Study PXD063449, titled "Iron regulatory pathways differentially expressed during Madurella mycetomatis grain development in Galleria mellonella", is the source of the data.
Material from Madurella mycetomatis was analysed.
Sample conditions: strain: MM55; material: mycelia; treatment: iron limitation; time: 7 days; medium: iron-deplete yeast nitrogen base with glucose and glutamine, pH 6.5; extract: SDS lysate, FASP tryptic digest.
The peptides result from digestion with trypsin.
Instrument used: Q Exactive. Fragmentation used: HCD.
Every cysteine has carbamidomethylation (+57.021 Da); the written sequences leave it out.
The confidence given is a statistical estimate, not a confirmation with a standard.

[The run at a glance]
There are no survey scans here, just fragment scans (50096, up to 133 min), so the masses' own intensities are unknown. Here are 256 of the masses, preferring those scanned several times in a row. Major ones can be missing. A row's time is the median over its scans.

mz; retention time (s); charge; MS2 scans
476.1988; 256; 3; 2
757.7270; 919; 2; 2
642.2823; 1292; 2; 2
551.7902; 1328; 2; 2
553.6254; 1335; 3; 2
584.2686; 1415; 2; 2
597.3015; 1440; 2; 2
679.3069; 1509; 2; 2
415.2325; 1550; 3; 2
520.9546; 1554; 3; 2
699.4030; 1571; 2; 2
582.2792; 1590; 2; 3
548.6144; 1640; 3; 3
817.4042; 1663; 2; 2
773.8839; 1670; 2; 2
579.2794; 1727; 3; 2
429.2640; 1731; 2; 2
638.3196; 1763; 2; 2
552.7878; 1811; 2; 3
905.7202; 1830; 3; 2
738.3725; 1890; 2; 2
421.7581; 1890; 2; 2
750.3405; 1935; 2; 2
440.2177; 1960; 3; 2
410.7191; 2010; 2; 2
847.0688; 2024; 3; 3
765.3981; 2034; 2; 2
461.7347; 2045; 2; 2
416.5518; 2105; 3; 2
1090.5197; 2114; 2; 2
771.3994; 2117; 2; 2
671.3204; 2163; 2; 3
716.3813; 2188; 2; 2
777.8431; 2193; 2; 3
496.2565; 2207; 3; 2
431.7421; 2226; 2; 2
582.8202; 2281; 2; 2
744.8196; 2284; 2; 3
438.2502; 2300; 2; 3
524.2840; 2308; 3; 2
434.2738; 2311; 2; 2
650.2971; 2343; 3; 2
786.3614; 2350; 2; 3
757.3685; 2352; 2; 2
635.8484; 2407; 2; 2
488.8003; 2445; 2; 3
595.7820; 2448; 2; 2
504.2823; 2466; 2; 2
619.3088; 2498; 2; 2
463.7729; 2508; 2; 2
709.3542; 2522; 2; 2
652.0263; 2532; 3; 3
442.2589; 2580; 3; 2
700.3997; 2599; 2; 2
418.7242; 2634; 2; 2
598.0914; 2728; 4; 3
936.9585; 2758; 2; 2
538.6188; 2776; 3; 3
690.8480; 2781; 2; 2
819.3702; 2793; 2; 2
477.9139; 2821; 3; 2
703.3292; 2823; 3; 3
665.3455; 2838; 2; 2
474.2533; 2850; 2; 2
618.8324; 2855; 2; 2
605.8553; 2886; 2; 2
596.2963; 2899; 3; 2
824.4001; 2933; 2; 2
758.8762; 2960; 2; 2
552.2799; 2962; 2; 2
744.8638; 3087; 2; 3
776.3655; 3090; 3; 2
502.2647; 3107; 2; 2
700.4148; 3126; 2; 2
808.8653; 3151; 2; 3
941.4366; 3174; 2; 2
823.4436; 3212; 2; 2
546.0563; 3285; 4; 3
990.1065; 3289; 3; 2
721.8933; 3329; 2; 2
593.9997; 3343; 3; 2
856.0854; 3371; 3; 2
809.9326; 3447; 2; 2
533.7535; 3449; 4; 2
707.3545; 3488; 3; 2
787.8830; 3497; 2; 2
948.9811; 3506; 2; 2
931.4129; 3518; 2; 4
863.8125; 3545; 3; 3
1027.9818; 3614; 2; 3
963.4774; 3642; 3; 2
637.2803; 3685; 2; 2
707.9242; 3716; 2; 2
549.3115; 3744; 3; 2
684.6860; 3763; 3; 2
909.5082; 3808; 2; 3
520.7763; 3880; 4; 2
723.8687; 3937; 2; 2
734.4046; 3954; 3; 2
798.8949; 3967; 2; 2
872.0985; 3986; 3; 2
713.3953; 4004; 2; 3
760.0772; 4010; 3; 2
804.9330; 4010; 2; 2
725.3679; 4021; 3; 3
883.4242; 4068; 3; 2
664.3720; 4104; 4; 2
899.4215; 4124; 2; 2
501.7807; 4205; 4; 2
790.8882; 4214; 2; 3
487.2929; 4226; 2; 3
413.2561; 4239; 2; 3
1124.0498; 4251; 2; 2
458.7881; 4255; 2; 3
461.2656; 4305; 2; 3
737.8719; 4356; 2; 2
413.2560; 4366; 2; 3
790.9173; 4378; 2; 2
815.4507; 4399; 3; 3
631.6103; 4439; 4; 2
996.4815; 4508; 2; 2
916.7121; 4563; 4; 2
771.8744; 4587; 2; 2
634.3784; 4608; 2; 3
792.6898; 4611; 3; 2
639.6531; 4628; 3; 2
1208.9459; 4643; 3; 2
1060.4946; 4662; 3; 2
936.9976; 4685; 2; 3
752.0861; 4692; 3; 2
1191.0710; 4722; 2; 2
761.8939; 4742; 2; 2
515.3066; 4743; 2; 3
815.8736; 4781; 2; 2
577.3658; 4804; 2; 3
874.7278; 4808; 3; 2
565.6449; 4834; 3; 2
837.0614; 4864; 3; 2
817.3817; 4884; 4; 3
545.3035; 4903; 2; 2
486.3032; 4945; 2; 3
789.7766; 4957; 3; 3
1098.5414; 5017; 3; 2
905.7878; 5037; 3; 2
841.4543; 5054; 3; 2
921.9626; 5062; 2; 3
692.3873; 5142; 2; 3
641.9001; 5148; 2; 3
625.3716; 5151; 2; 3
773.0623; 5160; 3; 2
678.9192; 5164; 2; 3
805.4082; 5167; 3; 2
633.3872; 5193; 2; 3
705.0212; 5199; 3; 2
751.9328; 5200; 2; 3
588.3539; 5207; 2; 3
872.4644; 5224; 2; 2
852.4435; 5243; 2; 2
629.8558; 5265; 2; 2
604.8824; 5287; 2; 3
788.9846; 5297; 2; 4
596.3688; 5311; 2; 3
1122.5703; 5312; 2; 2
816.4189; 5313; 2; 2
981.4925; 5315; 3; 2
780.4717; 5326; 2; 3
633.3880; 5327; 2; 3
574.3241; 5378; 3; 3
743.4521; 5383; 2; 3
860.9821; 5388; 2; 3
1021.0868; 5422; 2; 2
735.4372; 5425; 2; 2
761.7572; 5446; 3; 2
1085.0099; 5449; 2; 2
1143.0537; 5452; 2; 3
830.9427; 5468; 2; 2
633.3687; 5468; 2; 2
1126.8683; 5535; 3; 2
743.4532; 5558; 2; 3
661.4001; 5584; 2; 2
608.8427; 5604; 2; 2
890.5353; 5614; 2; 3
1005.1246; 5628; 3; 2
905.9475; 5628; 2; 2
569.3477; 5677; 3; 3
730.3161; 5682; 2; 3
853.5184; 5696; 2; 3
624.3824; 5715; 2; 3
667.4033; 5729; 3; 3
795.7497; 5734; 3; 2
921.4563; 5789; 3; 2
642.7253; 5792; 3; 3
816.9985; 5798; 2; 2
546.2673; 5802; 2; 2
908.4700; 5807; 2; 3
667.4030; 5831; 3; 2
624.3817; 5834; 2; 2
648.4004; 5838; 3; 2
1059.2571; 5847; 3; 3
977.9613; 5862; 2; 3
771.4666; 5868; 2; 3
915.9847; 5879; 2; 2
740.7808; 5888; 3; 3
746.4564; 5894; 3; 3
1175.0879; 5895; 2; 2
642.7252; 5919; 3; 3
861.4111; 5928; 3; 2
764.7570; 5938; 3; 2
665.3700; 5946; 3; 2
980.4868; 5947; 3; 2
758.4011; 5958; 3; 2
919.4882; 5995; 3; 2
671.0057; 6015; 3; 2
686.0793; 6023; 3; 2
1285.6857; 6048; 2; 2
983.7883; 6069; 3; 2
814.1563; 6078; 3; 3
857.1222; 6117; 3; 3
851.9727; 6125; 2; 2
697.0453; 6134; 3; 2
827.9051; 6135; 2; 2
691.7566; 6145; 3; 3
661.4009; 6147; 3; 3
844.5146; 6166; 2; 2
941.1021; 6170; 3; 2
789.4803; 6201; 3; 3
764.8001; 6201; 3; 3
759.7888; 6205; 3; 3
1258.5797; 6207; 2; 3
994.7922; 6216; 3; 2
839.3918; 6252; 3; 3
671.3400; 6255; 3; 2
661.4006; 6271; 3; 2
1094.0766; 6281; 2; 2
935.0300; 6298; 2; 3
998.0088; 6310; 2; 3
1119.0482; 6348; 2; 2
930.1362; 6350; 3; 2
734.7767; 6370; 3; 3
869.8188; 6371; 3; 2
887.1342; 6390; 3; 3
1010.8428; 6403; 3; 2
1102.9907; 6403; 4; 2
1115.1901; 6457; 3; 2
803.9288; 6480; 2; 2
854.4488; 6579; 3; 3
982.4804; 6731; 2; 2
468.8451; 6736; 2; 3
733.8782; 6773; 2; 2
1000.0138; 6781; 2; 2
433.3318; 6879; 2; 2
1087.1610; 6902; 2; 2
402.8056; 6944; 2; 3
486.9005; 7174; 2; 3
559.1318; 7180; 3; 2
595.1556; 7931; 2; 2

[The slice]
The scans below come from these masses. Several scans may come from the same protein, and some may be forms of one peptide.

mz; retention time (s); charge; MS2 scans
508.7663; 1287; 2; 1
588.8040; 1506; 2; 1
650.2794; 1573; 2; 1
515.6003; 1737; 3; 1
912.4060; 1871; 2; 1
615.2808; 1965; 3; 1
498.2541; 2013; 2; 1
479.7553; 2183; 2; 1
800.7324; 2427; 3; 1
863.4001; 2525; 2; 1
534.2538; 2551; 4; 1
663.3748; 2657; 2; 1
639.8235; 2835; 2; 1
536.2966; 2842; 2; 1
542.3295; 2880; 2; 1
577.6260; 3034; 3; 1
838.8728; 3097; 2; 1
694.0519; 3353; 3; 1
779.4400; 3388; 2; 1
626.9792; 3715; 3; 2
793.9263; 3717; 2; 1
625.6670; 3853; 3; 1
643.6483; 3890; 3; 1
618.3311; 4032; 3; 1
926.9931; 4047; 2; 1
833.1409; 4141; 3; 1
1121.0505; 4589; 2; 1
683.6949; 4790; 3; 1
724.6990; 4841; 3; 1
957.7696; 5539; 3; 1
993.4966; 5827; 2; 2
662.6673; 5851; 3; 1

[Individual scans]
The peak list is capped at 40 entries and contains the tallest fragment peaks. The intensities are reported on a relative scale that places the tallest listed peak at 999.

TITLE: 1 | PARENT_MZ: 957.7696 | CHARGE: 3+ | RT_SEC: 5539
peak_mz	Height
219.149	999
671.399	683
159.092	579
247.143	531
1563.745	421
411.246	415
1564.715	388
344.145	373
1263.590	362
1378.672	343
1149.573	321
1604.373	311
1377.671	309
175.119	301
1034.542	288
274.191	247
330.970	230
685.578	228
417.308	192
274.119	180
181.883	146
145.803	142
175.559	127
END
Hits:
- FVIDDANMDWTWNDNTFDFIHVR	90%
From: Demethylmenaquinone methyltransferase (MMYC01_203057, A0A175W683)
Fragment ions: 159.092 is imm W | 175.119 is y1 | 219.149 is a2 | 247.143 is b2 | 274.191 is y2 | 344.145 is IDD internal | 411.246 is y3 | 671.399 is y5 | 1034.542 is y8 | 1263.590 is y10 | 1377.671 is y11 | 1378.672 is y11 M+1 | 1563.745 is y12

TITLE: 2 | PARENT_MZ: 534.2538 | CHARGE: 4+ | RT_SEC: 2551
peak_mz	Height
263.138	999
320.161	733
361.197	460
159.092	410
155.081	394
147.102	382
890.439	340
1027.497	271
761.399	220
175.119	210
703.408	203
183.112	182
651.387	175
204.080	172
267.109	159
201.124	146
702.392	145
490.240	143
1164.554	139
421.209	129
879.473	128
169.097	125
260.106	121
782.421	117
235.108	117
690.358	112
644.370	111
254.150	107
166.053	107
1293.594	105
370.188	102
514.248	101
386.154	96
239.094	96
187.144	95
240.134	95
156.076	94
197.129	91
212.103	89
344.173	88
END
Hits:
- VCAPGGWLEHHEATVEWR	99%
From: Demethylmenaquinone methyltransferase (MMYC01_203057, A0A175W683)
Fragment ions: 159.092 is imm W | 175.119 is y1 | 212.103 is PGG internal | 260.106 is b2 | 344.173 is y2-NH3 | 361.197 is y2 | 490.240 is y3 | 514.248 is y8 2+ | 690.358 is y5 | 761.399 is y6 | 890.439 is y7 | 1027.497 is y8 | 1164.554 is y9 | 1293.594 is y10

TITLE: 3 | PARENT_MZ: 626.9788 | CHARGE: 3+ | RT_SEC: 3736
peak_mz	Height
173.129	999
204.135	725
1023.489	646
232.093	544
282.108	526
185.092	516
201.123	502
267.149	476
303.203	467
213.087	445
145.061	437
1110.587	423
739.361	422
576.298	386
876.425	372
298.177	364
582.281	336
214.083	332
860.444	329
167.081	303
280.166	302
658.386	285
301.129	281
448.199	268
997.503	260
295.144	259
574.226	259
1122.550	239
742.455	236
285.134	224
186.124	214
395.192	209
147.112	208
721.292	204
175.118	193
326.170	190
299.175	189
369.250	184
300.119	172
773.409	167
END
Hits:
- SGSIDPSLVFHYASDVGK	99%
From: Probable acetate kinase (MMYC01_204353, A0A175W805)
Fragment ions: 145.061 is b2 | 147.112 is y1 | 186.124 is y2-H2O | 204.135 is y2 | 214.083 is b3-H2O | 232.093 is b3 | 280.166 is PSL-H2O internal | 282.108 is DPS-H2O internal | 298.177 is PSL internal | 300.119 is DPS internal | 303.203 is y3 | 326.170 is IDP internal | 448.199 is FHY internal | 576.298 is y6 | 739.361 is y7 | 876.425 is y8 | 1023.489 is y9 | 1122.550 is y10

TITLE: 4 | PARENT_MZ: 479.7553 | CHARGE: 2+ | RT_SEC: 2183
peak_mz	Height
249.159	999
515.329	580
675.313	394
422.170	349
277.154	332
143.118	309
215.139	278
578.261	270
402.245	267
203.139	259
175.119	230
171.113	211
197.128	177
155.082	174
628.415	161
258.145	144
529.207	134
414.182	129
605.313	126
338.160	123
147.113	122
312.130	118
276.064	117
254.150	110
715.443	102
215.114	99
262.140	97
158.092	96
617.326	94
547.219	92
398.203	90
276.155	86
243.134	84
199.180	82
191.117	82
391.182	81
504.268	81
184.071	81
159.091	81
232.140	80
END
Hits:
- GLLPGVCDK	99%
From: ATP synthase subunit 5, mitochondrial (MMYC01_205535, A0A175VUL2)
Fragment ions: 143.118 is a2 | 147.113 is y1 | 171.113 is b2 | 254.150 is PGV internal | 262.140 is y2 | 338.160 is y6 2+ | 414.182 is PGVC internal | 422.170 is y3 | 529.207 is PGVCD internal | 578.261 is y5 | 675.313 is y6

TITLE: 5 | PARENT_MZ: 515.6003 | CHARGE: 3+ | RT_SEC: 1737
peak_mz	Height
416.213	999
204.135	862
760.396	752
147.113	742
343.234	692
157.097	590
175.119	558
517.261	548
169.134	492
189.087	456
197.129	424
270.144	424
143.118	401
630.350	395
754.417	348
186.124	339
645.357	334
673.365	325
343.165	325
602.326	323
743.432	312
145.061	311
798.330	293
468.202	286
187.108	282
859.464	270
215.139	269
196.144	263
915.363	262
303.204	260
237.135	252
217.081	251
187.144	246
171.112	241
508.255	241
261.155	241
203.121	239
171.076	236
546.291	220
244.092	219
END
Hits:
- SGDGGKLEGVVQDVGK	70%
- anything else	30%
From: Probable acetate kinase (MMYC01_204353, A0A175W805), if the peptide is right
Fragment ions: 145.061 is b2 | 147.113 is y1 | 186.124 is y2-H2O | 187.108 is y2-NH3 | 204.135 is y2 | 303.204 is y3 | 546.291 is y5 | 645.357 is y6

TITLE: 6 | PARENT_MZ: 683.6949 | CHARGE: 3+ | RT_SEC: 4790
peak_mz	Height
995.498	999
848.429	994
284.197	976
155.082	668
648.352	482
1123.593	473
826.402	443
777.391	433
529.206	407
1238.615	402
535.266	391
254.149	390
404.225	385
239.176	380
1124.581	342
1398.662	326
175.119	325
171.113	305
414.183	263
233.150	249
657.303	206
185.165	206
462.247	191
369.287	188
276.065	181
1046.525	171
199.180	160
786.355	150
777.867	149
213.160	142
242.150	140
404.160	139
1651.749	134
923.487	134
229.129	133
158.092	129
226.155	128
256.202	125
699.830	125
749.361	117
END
Hits:
- LGLLPGVCDKFAELMSAAR selected as M+1	99%
From: ATP synthase subunit 5, mitochondrial (MMYC01_205535, A0A175VUL2)
Fragment ions: 155.082 is PG internal | 158.092 is y1-NH3 | 171.113 is b2 | 175.119 is y1 | 229.129 is y2-NH3 | 254.149 is PGV internal | 256.202 is a3 | 276.065 is CD internal | 284.197 is b3 | 404.160 is CDK internal | 404.225 is y4 | 414.183 is PGVC internal | 529.206 is PGVCD internal | 535.266 is y5 | 648.352 is y6 | 657.303 is PGVCDK internal | 699.830 is y12 2+ | 749.361 is y13 2+ | 777.391 is y7 | 777.867 is y14 2+ | 826.402 is y15 2+ | 848.429 is y8 | 995.498 is y9 | 1123.593 is y10 | 1238.615 is y11 | 1398.662 is y12

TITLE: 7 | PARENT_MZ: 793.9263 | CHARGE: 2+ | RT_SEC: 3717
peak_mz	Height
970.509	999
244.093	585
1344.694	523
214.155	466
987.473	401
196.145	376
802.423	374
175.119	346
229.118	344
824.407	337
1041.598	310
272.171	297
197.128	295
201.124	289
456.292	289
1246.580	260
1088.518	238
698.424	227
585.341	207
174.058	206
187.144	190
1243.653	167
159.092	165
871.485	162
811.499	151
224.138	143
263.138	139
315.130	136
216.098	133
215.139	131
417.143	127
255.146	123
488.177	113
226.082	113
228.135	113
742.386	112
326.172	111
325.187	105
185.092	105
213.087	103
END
Hits:
- QITSDTELLEAIPR selected as M+1	99%
From: N-alpha-acetyltransferase 25, NatB auxiliary subunit (MMYC01_204188, A0A175W773)
Fragment ions: 175.119 is y1 | 214.155 is a2 | 224.138 is b2-H2O | 255.146 is y2-NH3 | 272.171 is y2 | 325.187 is b3-H2O | 326.172 is b3-NH3 | 456.292 is y4 | 585.341 is y5 | 698.424 is y6 | 811.499 is y7 | 1041.598 is y9 | 1243.653 is y11 | 1344.694 is y12

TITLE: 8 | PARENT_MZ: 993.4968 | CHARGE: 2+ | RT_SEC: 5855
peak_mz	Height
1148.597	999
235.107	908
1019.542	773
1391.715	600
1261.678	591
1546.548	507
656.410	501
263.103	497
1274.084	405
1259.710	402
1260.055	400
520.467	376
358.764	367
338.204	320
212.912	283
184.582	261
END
Hits:
- DFLGYEIEYAETLGPLR	90%
From: N-alpha-acetyltransferase 25, NatB auxiliary subunit (MMYC01_204188, A0A175W773)
Fragment ions: 235.107 is a2 | 263.103 is b2 | 656.410 is y6 | 1148.597 is y10 | 1261.678 is y11

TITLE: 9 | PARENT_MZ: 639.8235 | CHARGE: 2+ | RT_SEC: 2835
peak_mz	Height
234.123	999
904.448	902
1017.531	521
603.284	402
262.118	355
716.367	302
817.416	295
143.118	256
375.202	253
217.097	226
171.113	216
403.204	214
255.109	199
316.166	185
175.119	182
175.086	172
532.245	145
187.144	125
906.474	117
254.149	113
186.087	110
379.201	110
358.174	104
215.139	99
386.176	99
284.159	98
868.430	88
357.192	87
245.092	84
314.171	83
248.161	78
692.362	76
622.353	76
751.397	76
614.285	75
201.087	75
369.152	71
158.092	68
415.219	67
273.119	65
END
Hits:
- NFLSTLAENNR	99%
From: ATP synthase subunit 5, mitochondrial (MMYC01_205535, A0A175VUL2)
Fragment ions: 158.092 is y1-NH3 | 175.119 is y1 | 187.144 is TL-CO internal | 201.087 is AE internal | 215.139 is TL internal | 234.123 is a2 | 245.092 is b2-NH3 | 262.118 is b2 | 314.171 is LAE internal | 357.192 is b3-H2O | 358.174 is b3-NH3 | 375.202 is b3 | 386.176 is y3-NH3 | 403.204 is y3 | 415.219 is TLAE internal | 532.245 is y4 | 603.284 is y5 | 716.367 is y6 | 817.416 is y7 | 904.448 is y8 | 1017.531 is y9

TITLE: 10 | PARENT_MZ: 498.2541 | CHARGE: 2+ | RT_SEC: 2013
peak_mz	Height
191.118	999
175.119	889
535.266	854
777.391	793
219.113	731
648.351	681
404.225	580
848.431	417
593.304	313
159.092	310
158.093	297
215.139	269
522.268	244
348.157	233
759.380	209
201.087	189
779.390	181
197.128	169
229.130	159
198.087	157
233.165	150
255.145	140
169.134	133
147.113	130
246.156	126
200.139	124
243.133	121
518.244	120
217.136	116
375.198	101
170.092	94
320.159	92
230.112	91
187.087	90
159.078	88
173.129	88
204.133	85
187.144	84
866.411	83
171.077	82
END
Hits:
- FAELMSAAR	99%
From: ATP synthase subunit 5, mitochondrial (MMYC01_205535, A0A175VUL2)
Fragment ions: 158.093 is y1-NH3 | 159.078 is SA internal | 175.119 is y1 | 191.118 is a2 | 201.087 is AE internal | 215.139 is EL-CO internal | 219.113 is b2 | 229.130 is y2-NH3 | 230.112 is SAA internal | 243.133 is EL internal | 246.156 is y2 | 320.159 is a3 | 348.157 is b3 | 404.225 is y4 | 518.244 is y5-NH3 | 535.266 is y5 | 648.351 is y6 | 759.380 is y7-H2O | 777.391 is y7 | 848.431 is y8

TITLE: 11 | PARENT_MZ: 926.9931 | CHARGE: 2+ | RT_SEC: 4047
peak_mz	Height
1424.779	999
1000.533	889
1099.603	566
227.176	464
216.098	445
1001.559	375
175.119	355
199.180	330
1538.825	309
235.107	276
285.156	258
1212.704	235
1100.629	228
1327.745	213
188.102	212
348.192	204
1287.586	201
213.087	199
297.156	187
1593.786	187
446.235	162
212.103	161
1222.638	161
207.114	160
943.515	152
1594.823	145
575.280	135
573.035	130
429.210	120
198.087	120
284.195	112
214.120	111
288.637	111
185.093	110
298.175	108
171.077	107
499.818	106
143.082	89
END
Hits:
- NTVNPDIVGGLVVEVGDR	99%
From: ATP synthase subunit 5, mitochondrial (MMYC01_205535, A0A175VUL2)
Fragment ions: 175.119 is y1 | 185.093 is PD-CO internal | 188.102 is a2 | 198.087 is b2-H2O | 212.103 is NP internal | 213.087 is PD internal | 214.120 is VN internal | 216.098 is b2 | 297.156 is b3-H2O | 429.210 is b4 | 446.235 is y4 | 575.280 is y5 | 943.515 is y9 | 1000.533 is y10 | 1099.603 is y11 | 1212.704 is y12 | 1327.745 is y13 | 1424.779 is y14 | 1538.825 is y15

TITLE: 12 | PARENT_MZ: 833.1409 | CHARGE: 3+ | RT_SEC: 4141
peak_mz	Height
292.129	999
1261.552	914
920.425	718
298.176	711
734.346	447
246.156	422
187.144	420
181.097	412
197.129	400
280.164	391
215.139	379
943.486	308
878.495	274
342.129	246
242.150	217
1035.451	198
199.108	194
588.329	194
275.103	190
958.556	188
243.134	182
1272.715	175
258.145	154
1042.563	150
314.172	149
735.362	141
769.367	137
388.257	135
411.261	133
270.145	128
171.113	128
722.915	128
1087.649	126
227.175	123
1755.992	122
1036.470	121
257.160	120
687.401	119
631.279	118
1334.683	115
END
Hits:
- LTTILEAPTLTAADKSAIVAELQK	90%
From: ATP synthase subunit 5, mitochondrial (MMYC01_205535, A0A175VUL2)
Fragment ions: 187.144 is a2 | 197.129 is b2-H2O | 215.139 is b2 | 257.160 is y2-H2O | 258.145 is y2-NH3 | 270.145 is APT internal | 298.176 is b3-H2O | 314.172 is LEA internal | 388.257 is y3 | 411.261 is b4-H2O | 588.329 is y5 | 687.401 is y6 | 722.915 is y14 2+ | 878.495 is y17 2+ | 958.556 is y9 | 1272.715 is y12 | 1755.992 is y17

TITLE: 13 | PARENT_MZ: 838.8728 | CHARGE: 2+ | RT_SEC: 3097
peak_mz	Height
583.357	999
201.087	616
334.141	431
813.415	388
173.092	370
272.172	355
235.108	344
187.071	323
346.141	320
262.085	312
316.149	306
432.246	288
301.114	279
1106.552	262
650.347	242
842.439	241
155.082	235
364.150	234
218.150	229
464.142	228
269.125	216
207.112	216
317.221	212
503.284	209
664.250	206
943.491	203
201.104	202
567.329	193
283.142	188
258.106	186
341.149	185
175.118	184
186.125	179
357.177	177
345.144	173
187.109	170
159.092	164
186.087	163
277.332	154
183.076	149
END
Hits:
- EAYANDAEYFADVAK	99%
From: Uncharacterized protein YxjG (MMYC01_208424, A0A175VVE5)
Fragment ions: 173.092 is a2 | 183.076 is b2-H2O | 201.087 is b2 | 218.150 is y2 | 301.114 is AND internal | 317.221 is y3 | 334.141 is FAD internal | 346.141 is b3-H2O | 357.177 is ADVA internal | 364.150 is b3 | 432.246 is y4 | 503.284 is y5 | 650.347 is y6 | 664.250 is b6 | 813.415 is y7

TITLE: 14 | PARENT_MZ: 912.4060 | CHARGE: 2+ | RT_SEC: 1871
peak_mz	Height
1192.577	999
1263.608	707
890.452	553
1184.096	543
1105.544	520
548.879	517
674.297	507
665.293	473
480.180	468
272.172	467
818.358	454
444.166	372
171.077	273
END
Hits:
- EGDSTAASNTGGWSAVASR	60%
- anything else	40%
From: Transcriptional repressor NF-X1 (MMYC01_200933, A0A175WE53), if the peptide is right
Fragment ions: 890.452 is y9 | 1105.544 is y11 | 1192.577 is y12 | 1263.608 is y13

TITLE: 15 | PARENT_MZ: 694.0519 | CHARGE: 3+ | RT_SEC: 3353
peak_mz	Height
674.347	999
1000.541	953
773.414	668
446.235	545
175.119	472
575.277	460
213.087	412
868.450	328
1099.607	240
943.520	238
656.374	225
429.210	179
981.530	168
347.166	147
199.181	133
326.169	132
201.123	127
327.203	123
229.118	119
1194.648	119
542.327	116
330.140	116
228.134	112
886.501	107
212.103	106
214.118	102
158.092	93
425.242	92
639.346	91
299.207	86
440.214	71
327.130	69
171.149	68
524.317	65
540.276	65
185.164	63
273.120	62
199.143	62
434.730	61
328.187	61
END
Against scan 11, this peptide measures about 227.16 Da heavier. Recurring here: that scan's y1, y4, y5, y9, y10 and y11. Moved by the same mass: scan 11's b4 to 656.374 (b6 here).
Hits:
- VKNTVNPDIVGGLVVEVGDR	99%
From: ATP synthase subunit 5, mitochondrial (MMYC01_205535, A0A175VUL2)
Fragment ions: 158.092 is y1-NH3 | 171.149 is VV-CO internal | 175.119 is y1 | 199.143 is VV internal | 201.123 is TV internal | 212.103 is NP internal | 213.087 is PD internal | 214.118 is VN internal | 228.134 is GGL internal | 229.118 is DI internal | 273.120 is y2-NH3 | 326.169 is PDI internal | 327.130 is NPD internal | 327.203 is IVGG internal | 328.187 is DIV internal | 330.140 is y3-NH3 | 347.166 is y3 | 425.242 is PDIV internal | 429.210 is y4-NH3 | 434.730 is b8 2+ | 440.214 is NPDI internal | 446.235 is y4 | 524.317 is b5-H2O | 542.327 is b5 | 575.277 is y5 | 639.346 is b6-NH3 | 656.374 is b6 | 674.347 is y6 | 773.414 is y7 | 868.450 is b8 | 886.501 is y8 | 943.520 is y9 | 981.530 is b9 | 1000.541 is y10 | 1099.607 is y11 | 1194.648 is b12

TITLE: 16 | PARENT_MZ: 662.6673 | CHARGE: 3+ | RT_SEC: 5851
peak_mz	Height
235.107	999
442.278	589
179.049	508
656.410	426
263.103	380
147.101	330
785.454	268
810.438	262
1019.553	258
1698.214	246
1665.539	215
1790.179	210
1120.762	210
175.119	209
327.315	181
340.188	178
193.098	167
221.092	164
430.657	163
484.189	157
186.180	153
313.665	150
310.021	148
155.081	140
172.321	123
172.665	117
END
Hits:
- DFLGYEIEYAETLGPLR	90%
From: N-alpha-acetyltransferase 25, NatB auxiliary subunit (MMYC01_204188, A0A175W773)
Fragment ions: 155.081 is GP internal | 175.119 is y1 | 193.098 is GY-CO internal | 221.092 is GY internal | 235.107 is a2 | 263.103 is b2 | 442.278 is y4 | 656.410 is y6 | 785.454 is y7 | 1019.553 is y9

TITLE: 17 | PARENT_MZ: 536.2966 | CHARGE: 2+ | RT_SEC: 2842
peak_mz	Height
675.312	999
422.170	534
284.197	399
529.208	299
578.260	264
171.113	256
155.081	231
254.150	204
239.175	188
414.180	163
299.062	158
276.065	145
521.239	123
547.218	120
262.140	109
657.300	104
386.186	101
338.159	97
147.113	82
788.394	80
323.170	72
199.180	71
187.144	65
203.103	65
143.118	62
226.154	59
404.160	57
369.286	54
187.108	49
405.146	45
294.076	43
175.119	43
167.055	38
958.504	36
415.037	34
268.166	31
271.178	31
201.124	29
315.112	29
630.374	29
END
Against scan 4, this peptide measures about 113.08 Da heavier. Shared peaks include that scan's y1, y2, y3, y5, y6 and y6 2+. Moved by the same mass: that scan's b2 to 284.197 (b3 here).
Hits:
- LGLLPGVCDK	99%
From: ATP synthase subunit 5, mitochondrial (MMYC01_205535, A0A175VUL2)
Fragment ions: 143.118 is a2 | 147.113 is y1 | 155.081 is PG internal | 171.113 is b2 | 254.150 is PGV internal | 262.140 is y2 | 268.166 is LPG internal | 276.065 is CD internal | 284.197 is b3 | 338.159 is y6 2+ | 386.186 is y7-NH3 2+ | 404.160 is y3-H2O | 405.146 is y3-NH3 | 414.180 is PGVC internal | 422.170 is y3 | 521.239 is y4 | 529.208 is PGVCD internal | 578.260 is y5 | 657.300 is y6-H2O | 675.312 is y6 | 788.394 is y7 | 958.504 is y9

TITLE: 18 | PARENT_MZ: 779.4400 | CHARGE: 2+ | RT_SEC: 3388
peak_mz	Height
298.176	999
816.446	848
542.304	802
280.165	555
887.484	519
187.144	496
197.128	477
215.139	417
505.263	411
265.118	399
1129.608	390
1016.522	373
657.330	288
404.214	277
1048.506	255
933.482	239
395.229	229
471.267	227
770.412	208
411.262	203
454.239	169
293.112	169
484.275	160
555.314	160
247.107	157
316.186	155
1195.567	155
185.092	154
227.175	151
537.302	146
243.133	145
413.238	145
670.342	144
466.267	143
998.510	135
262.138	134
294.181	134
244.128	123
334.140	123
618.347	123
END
Hits:
- LTTILEAPTLTAADK	99%
From: ATP synthase subunit 5, mitochondrial (MMYC01_205535, A0A175VUL2)
Fragment ions: 187.144 is a2 | 197.128 is b2-H2O | 215.139 is b2 | 227.175 is IL internal | 243.133 is LE internal | 244.128 is y2-H2O | 262.138 is y2 | 298.176 is b3-H2O | 316.186 is b3 | 404.214 is y4 | 411.262 is b4-H2O | 413.238 is PTLT internal | 484.275 is PTLTA internal | 505.263 is y5 | 555.314 is PTLTAA internal | 618.347 is y6 | 816.446 is y8 | 887.484 is y9 | 998.510 is y10-H2O | 1016.522 is y10 | 1129.608 is y11

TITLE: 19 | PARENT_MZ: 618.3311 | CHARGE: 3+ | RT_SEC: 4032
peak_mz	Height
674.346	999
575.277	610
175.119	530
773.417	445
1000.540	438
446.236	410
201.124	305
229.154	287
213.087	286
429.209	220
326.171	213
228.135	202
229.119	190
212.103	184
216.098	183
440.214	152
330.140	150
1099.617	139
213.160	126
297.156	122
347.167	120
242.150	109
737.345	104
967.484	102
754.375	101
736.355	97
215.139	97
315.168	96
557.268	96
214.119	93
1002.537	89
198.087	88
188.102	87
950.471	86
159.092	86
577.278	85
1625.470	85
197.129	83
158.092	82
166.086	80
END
Same neutral mass as scan 11, in a different charge state and at about the same time. Shared peaks include that scan's b2, b4, y1, y4, y5, y10 and y11.
Hits:
- NTVNPDIVGGLVVEVGDR	99%
From: ATP synthase subunit 5, mitochondrial (MMYC01_205535, A0A175VUL2)
Fragment ions: 158.092 is y1-NH3 | 175.119 is y1 | 188.102 is a2 | 198.087 is b2-H2O | 201.124 is TV internal | 212.103 is NP internal | 213.087 is PD internal | 213.160 is IV internal | 214.119 is VN internal | 216.098 is b2 | 228.135 is GGL internal | 229.119 is DI internal | 297.156 is b3-H2O | 315.168 is b3 | 326.171 is PDI internal | 330.140 is y3-NH3 | 347.167 is y3 | 429.209 is b4 | 440.214 is NPDI internal | 446.236 is y4 | 557.268 is y5-H2O | 575.277 is y5 | 674.346 is y6 | 736.355 is b7-H2O | 737.345 is b7-NH3 | 754.375 is b7 | 773.417 is y7 | 967.484 is b10 | 1000.540 is y10 | 1099.617 is y11

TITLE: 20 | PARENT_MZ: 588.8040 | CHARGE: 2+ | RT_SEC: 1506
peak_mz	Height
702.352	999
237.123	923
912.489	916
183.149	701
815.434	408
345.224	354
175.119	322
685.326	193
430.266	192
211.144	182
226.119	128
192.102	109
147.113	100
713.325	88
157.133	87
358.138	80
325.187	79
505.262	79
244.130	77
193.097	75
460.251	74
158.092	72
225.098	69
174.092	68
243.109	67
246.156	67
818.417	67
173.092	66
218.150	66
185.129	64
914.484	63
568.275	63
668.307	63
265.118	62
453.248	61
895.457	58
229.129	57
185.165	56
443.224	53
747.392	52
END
Hits:
- TYPINQDVAR	99%
From: Probable acetate kinase (MMYC01_204353, A0A175W805)
Fragment ions: 158.092 is y1-NH3 | 175.119 is y1 | 183.149 is PI-CO internal | 211.144 is PI internal | 229.129 is y2-NH3 | 237.123 is a2 | 243.109 is NQ internal | 246.156 is y2 | 265.118 is b2 | 325.187 is PIN internal | 345.224 is y3 | 358.138 is NQD internal | 443.224 is y4-NH3 | 453.248 is PINQ internal | 460.251 is y4 | 568.275 is PINQD internal | 685.326 is y6-NH3 | 702.352 is y6 | 815.434 is y7 | 895.457 is y8-NH3 | 912.489 is y8

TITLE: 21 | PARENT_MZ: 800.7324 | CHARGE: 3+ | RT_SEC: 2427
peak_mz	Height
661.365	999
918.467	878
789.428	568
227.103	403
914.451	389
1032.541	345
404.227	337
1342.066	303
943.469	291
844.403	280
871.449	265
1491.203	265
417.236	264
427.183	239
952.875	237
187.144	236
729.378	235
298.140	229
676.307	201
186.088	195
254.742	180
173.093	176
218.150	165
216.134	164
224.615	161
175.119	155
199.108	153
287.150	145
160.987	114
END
Hits:
- VSKLEDGDVPEAEIEQGSITAGR	90%
From: RNA exonuclease 1 (MMYC01_210100, A0A175VPQ6)
Fragment ions: 173.093 is TA internal | 175.119 is y1 | 186.088 is QG internal | 199.108 is PE-CO internal | 216.134 is SK internal | 227.103 is PE internal | 298.140 is PEA internal | 404.227 is y4 | 427.183 is PEAE internal | 661.365 is y7 | 729.378 is b7 | 789.428 is y8 | 844.403 is b8 | 918.467 is y9 | 943.469 is b9

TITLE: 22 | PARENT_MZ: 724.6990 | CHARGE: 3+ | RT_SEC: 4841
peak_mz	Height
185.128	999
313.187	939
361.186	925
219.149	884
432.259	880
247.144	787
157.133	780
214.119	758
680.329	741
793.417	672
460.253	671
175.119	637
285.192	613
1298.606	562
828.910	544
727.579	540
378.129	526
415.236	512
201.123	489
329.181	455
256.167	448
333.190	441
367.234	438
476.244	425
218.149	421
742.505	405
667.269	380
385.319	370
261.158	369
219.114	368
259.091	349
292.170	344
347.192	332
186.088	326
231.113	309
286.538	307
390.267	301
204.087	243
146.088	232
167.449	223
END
Hits:
- LAAFDDIKGYVADLGFEEAK	90%
From: N-alpha-acetyltransferase 25, NatB auxiliary subunit (MMYC01_204188, A0A175W773)
Fragment ions: 157.133 is a2 | 185.128 is b2 | 201.123 is y2-NH3 | 218.149 is y2 | 256.167 is b3 | 329.181 is y3-H2O | 347.192 is y3 | 378.129 is FDD internal | 476.244 is y4 | 680.329 is y6 | 793.417 is y7 | 1298.606 is y12

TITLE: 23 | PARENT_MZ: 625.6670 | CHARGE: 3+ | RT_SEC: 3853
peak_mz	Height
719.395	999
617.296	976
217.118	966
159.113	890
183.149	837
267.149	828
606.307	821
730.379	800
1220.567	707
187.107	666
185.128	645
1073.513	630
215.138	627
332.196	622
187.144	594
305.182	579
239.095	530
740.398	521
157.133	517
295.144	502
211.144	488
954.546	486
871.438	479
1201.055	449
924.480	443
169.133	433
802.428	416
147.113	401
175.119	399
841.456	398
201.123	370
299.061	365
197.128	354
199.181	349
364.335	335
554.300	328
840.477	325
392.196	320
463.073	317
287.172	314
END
Hits:
- KMDELLANQLLDSVASK	90%
From: Pseudouridine synthase I TruA alpha/beta domain-containing protein (MMYC01_205705, A0A175W1H6)
Fragment ions: 147.113 is y1 | 217.118 is y2-NH3 | 287.172 is y3-H2O | 295.144 is y6-NH3 2+ | 305.182 is y3 | 606.307 is y6 | 617.296 is b5 | 719.395 is y7 | 730.379 is b6

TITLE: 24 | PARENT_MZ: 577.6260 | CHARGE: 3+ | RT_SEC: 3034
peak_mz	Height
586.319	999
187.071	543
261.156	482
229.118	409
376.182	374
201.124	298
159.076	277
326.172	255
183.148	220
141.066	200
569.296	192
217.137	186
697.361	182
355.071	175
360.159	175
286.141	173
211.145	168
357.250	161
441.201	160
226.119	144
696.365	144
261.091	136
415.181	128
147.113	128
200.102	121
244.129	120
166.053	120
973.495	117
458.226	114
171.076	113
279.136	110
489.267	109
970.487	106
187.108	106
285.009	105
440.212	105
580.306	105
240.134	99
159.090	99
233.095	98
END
Hits:
- GEVEMIVTSAQPLDNK	99%
From: ATP synthase subunit 5, mitochondrial (MMYC01_205535, A0A175VUL2)
Fragment ions: 147.113 is y1 | 159.076 is a2 | 183.148 is PL-CO internal | 187.071 is b2 | 200.102 is AQ internal | 201.124 is VT internal | 211.145 is PL internal | 226.119 is QP internal | 229.118 is EV internal | 233.095 is EM-CO internal | 244.129 is y2-NH3 | 261.091 is EM internal | 261.156 is y2 | 286.141 is b3 | 326.172 is PLD internal | 360.159 is VEM internal | 376.182 is y3 | 415.181 is b4 | 440.212 is PLDN internal | 489.267 is y4 | 569.296 is y5-NH3 | 586.319 is y5 | 696.365 is y6-H2O | 973.495 is y9

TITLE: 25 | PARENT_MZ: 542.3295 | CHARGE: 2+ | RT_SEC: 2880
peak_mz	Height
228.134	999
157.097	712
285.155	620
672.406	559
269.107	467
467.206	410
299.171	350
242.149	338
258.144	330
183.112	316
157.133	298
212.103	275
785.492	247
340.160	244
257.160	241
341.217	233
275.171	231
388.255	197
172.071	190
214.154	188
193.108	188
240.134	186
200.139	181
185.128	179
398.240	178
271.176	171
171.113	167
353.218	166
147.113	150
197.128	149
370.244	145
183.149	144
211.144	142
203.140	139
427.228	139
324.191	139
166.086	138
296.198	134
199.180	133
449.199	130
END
Hits:
- GVAALGNLLQK	99%
From: ATP synthase subunit 5, mitochondrial (MMYC01_205535, A0A175VUL2)
Fragment ions: 147.113 is y1 | 157.097 is b2 | 200.139 is a3 | 228.134 is b3 | 242.149 is VAA internal | 257.160 is y2-H2O | 258.144 is y2-NH3 | 271.176 is a4 | 275.171 is y2 | 285.155 is LGN internal | 299.171 is b4 | 341.217 is NLL internal | 370.244 is y3-H2O | 388.255 is y3 | 398.240 is LGNL internal | 672.406 is y6 | 785.492 is y7

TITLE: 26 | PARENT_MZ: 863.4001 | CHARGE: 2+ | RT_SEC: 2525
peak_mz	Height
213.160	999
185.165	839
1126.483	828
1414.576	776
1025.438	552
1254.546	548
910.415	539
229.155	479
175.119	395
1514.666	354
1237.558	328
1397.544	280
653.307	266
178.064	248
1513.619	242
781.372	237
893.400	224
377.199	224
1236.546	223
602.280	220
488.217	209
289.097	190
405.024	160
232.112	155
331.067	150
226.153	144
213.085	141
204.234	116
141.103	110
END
Hits:
- VLVCQTDEQFEMAR	99%
From: Probable acetate kinase (MMYC01_204353, A0A175W805)
Fragment ions: 175.119 is y1 | 185.165 is a2 | 213.160 is b2 | 289.097 is CQ internal | 377.199 is y3 | 653.307 is y5 | 781.372 is y6 | 910.415 is y7 | 1025.438 is y8 | 1126.483 is y9 | 1236.546 is y10-H2O | 1237.558 is y10-H2O M+1 | 1254.546 is y10 | 1397.544 is y11-NH3 | 1414.576 is y11 | 1513.619 is y12

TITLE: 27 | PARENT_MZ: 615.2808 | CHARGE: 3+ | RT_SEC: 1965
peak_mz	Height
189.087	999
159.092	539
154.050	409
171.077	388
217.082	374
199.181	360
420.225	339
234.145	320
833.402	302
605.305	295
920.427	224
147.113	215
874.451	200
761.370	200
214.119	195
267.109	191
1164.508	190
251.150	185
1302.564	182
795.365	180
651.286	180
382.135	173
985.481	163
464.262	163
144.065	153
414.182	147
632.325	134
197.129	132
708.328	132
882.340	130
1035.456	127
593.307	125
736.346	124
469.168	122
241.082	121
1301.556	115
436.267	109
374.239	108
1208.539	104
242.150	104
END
Hits:
- SEGGVIHEDSPMGQWSK	99%
From: Demethylmenaquinone methyltransferase (MMYC01_203057, A0A175W683)
Fragment ions: 147.113 is y1 | 159.092 is imm W | 189.087 is a2 | 214.119 is GGV internal | 217.082 is b2 | 234.145 is y2 | 251.150 is IH internal | 267.109 is HE internal | 382.135 is HED internal | 414.182 is PMGQ internal | 420.225 is y3 | 469.168 is HEDS internal | 605.305 is y5 | 651.286 is y11 2+ | 736.346 is y6 | 833.402 is y7 | 920.427 is y8 | 1035.456 is y9 | 1164.508 is y10 | 1301.556 is y11 | 1302.564 is y11 M+1
Likely co-fragmented peptide: ILQIEEEQVK (2+, m/z 614.84): 374.239 is y3 | 632.325 is y5 | 761.370 is y6 | 874.451 is y7

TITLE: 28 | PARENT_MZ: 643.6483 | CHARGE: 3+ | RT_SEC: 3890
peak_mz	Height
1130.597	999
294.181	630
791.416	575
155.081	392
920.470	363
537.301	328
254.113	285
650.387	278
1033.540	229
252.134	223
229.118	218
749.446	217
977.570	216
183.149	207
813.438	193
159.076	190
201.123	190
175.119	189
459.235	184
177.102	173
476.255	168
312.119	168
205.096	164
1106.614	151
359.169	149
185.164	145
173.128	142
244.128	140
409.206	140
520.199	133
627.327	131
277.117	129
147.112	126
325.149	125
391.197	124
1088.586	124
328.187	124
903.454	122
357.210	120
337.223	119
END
Hits:
- TGMEEAGFEDIVIKDFK	99%
From: Demethylmenaquinone methyltransferase (MMYC01_203057, A0A175W683)
Fragment ions: 147.112 is y1 | 159.076 is b2 | 294.181 is y2 | 328.187 is DIV internal | 357.210 is IKD internal | 391.197 is y3-H2O | 409.206 is y3 | 537.301 is y4 | 650.387 is y5 | 749.446 is y6 | 977.570 is y8 | 1088.586 is y9-H2O | 1106.614 is y9

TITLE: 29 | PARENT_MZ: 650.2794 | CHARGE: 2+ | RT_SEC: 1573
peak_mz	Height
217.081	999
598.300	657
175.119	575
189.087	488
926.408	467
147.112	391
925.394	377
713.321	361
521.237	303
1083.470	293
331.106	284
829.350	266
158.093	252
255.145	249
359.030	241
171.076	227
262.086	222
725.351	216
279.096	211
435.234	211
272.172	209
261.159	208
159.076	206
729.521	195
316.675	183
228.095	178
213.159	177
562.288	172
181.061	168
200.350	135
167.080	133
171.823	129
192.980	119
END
Hits:
- SEASPDDYYPR	99%
From: RNA exonuclease 1 (MMYC01_210100, A0A175VPQ6)
Fragment ions: 158.093 is y1-NH3 | 159.076 is AS internal | 175.119 is y1 | 189.087 is a2 | 217.081 is b2 | 255.145 is y2-NH3 | 272.172 is y2 | 279.096 is DY internal | 435.234 is y3 | 598.300 is y4 | 713.321 is y5 | 925.394 is y7 | 1083.470 is y9

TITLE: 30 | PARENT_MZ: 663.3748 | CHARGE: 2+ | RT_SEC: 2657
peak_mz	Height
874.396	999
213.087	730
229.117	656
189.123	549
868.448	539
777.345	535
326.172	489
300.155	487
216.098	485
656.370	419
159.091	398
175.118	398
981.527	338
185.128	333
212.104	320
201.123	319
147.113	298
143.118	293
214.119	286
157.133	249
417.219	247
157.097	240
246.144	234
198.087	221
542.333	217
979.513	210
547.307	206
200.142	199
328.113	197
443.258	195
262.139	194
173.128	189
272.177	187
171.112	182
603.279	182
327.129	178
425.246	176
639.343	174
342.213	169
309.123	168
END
Relative to scan 15, this peptide measures about 754.40 Da lighter. The peaks in common include that scan's b5, b6, b8 and b9. Moved by the same mass: that scan's y9 to 189.123 (y2 here), y10 to 246.144 (y3 here).
Hits:
- VKNTVNPDIVGGL	99%
From: ATP synthase subunit 5, mitochondrial (MMYC01_205535, A0A175VUL2)
Fragment ions: 171.112 is y2-H2O | 189.123 is y2 | 214.119 is VGG internal | 246.144 is y3 | 326.172 is PDI internal | 327.129 is NPD internal | 342.213 is b3 | 425.246 is b4-H2O | 443.258 is b4 | 542.333 is b5 | 639.343 is b6-NH3 | 656.370 is b6 | 868.448 is b8 | 981.527 is b9

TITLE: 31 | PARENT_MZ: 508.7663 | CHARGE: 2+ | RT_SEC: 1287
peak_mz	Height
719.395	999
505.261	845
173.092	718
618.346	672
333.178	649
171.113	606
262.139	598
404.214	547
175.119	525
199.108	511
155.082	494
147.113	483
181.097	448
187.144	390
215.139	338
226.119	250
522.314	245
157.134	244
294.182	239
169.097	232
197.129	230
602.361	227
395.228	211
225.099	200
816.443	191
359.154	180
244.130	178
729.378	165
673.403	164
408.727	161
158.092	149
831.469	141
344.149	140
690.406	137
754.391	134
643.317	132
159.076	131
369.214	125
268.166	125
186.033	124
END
Compared with scan 18, this peptide measures about 541.35 Da lighter. Shared peaks include that scan's y2, y4, y5, y6 and y8.
Hits:
- EAPTLTAADK	99%
From: ATP synthase subunit 5, mitochondrial (MMYC01_205535, A0A175VUL2)
Fragment ions: 147.113 is y1 | 169.097 is AP internal | 171.113 is PT-CO internal | 173.092 is a2 | 181.097 is PT-H2O internal | 187.144 is TL-CO internal | 197.129 is TL-H2O internal | 199.108 is PT internal | 215.139 is TL internal | 244.130 is y2-H2O | 262.139 is y2 | 333.178 is y3 | 359.154 is TAAD internal | 404.214 is y4 | 408.727 is y8 2+ | 505.261 is y5 | 618.346 is y6 | 719.395 is y7 | 816.443 is y8

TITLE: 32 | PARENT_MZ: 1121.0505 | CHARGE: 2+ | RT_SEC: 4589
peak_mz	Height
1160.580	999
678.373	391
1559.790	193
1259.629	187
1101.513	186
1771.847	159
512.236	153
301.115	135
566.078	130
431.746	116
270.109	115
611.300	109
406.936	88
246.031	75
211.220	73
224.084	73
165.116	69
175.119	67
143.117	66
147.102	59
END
Hits:
- AVQGDPDGLEVPGGGVDFVWAR	60%
- anything else	40%
From: RNA exonuclease 1 (MMYC01_210100, A0A175VPQ6), if the peptide is right
Fragment ions: 143.117 is a2 | 175.119 is y1 | 270.109 is GDP internal | 301.115 is QGD internal | 512.236 is PDGLE internal | 611.300 is PDGLEV internal | 678.373 is y5 | 1160.580 is y11 | 1259.629 is y12

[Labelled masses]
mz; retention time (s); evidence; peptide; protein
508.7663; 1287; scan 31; EAPTLTAADK; ATP synthase subunit 5, mitochondrial (A0A175VUL2)
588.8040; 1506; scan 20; TYPINQDVAR; Probable acetate kinase (A0A175W805)
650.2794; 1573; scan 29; SEASPDDYYPR; RNA exonuclease 1 (A0A175VPQ6)
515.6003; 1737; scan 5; SGDGGKLEGVVQDVGK (uncertain); Probable acetate kinase (A0A175W805), if the peptide is right
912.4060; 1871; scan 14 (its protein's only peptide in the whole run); EGDSTAASNTGGWSAVASR (uncertain); Transcriptional repressor NF-X1 (A0A175WE53), if the peptide is right (rests on one peptide)
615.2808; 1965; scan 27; SEGGVIHEDSPMGQWSK; Demethylmenaquinone methyltransferase (A0A175W683)
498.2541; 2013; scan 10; FAELMSAAR; ATP synthase subunit 5, mitochondrial (A0A175VUL2)
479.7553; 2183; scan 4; GLLPGVCDK; ATP synthase subunit 5, mitochondrial (A0A175VUL2)
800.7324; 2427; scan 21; VSKLEDGDVPEAEIEQGSITAGR; RNA exonuclease 1 (A0A175VPQ6)
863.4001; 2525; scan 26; VLVCQTDEQFEMAR; Probable acetate kinase (A0A175W805)
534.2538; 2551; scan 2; VCAPGGWLEHHEATVEWR; Demethylmenaquinone methyltransferase (A0A175W683)
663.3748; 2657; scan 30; VKNTVNPDIVGGL; ATP synthase subunit 5, mitochondrial (A0A175VUL2)
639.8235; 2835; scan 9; NFLSTLAENNR; ATP synthase subunit 5, mitochondrial (A0A175VUL2)
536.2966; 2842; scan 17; LGLLPGVCDK; ATP synthase subunit 5, mitochondrial (A0A175VUL2)
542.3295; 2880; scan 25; GVAALGNLLQK; ATP synthase subunit 5, mitochondrial (A0A175VUL2)
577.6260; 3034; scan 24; GEVEMIVTSAQPLDNK; ATP synthase subunit 5, mitochondrial (A0A175VUL2)
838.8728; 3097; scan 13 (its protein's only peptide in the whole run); EAYANDAEYFADVAK; Uncharacterized protein YxjG (A0A175VVE5) (rests on one peptide)
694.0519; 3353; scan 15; VKNTVNPDIVGGLVVEVGDR; ATP synthase subunit 5, mitochondrial (A0A175VUL2)
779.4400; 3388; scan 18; LTTILEAPTLTAADK; ATP synthase subunit 5, mitochondrial (A0A175VUL2)
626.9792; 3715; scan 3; SGSIDPSLVFHYASDVGK; Probable acetate kinase (A0A175W805)
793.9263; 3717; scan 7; QITSDTELLEAIPR selected as M+1; N-alpha-acetyltransferase 25, NatB auxiliary subunit (A0A175W773)
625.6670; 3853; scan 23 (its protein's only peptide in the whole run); KMDELLANQLLDSVASK; Pseudouridine synthase I TruA alpha/beta domain-containing protein (A0A175W1H6) (rests on one peptide)
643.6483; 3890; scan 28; TGMEEAGFEDIVIKDFK; Demethylmenaquinone methyltransferase (A0A175W683)
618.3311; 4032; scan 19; NTVNPDIVGGLVVEVGDR; ATP synthase subunit 5, mitochondrial (A0A175VUL2)
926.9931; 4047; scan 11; NTVNPDIVGGLVVEVGDR; ATP synthase subunit 5, mitochondrial (A0A175VUL2)
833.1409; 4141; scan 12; LTTILEAPTLTAADKSAIVAELQK; ATP synthase subunit 5, mitochondrial (A0A175VUL2)
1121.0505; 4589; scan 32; AVQGDPDGLEVPGGGVDFVWAR (uncertain); RNA exonuclease 1 (A0A175VPQ6), if the peptide is right
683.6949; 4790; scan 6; LGLLPGVCDKFAELMSAAR selected as M+1; ATP synthase subunit 5, mitochondrial (A0A175VUL2)
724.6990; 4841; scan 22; LAAFDDIKGYVADLGFEEAK; N-alpha-acetyltransferase 25, NatB auxiliary subunit (A0A175W773)
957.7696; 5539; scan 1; FVIDDANMDWTWNDNTFDFIHVR; Demethylmenaquinone methyltransferase (A0A175W683)
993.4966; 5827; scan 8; DFLGYEIEYAETLGPLR; N-alpha-acetyltransferase 25, NatB auxiliary subunit (A0A175W773)
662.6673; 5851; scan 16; DFLGYEIEYAETLGPLR; N-alpha-acetyltransferase 25, NatB auxiliary subunit (A0A175W773)

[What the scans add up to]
- Scans 1, 2, 27 and 28: 4 peptides of Demethylmenaquinone methyltransferase (MMYC01_203057, A0A175W683). These scans cover residues 202-224, 243-277 and 300-316 of its 396 residues.
- Scans 3, 20 and 26: 3 peptides of Probable acetate kinase (MMYC01_204353, A0A175W805). These scans cover residues 170-179, 251-268 and 401-414 of its 423 residues. Scan 5 may belong here too.
- Scans 4, 6, 9, 10, 11, 12, 15, 17, 18, 19, 24, 25, 30 and 31: 13 peptides of ATP synthase subunit 5, mitochondrial (MMYC01_205535, A0A175VUL2). These scans cover residues 69-79, 83-106, 117-162 and 185-204 of its 225 residues.
- Scans 7, 8, 16 and 22: 3 peptides of N-alpha-acetyltransferase 25, NatB auxiliary subunit (MMYC01_204188, A0A175W773). These scans cover residues 95-111, 385-404 and 491-504 of its 1012 residues.
- Scans 21 and 29: 2 peptides of RNA exonuclease 1 (MMYC01_210100, A0A175VPQ6). These scans cover residues 171-181 and 294-316 of its 728 residues. Scan 32 may belong here too.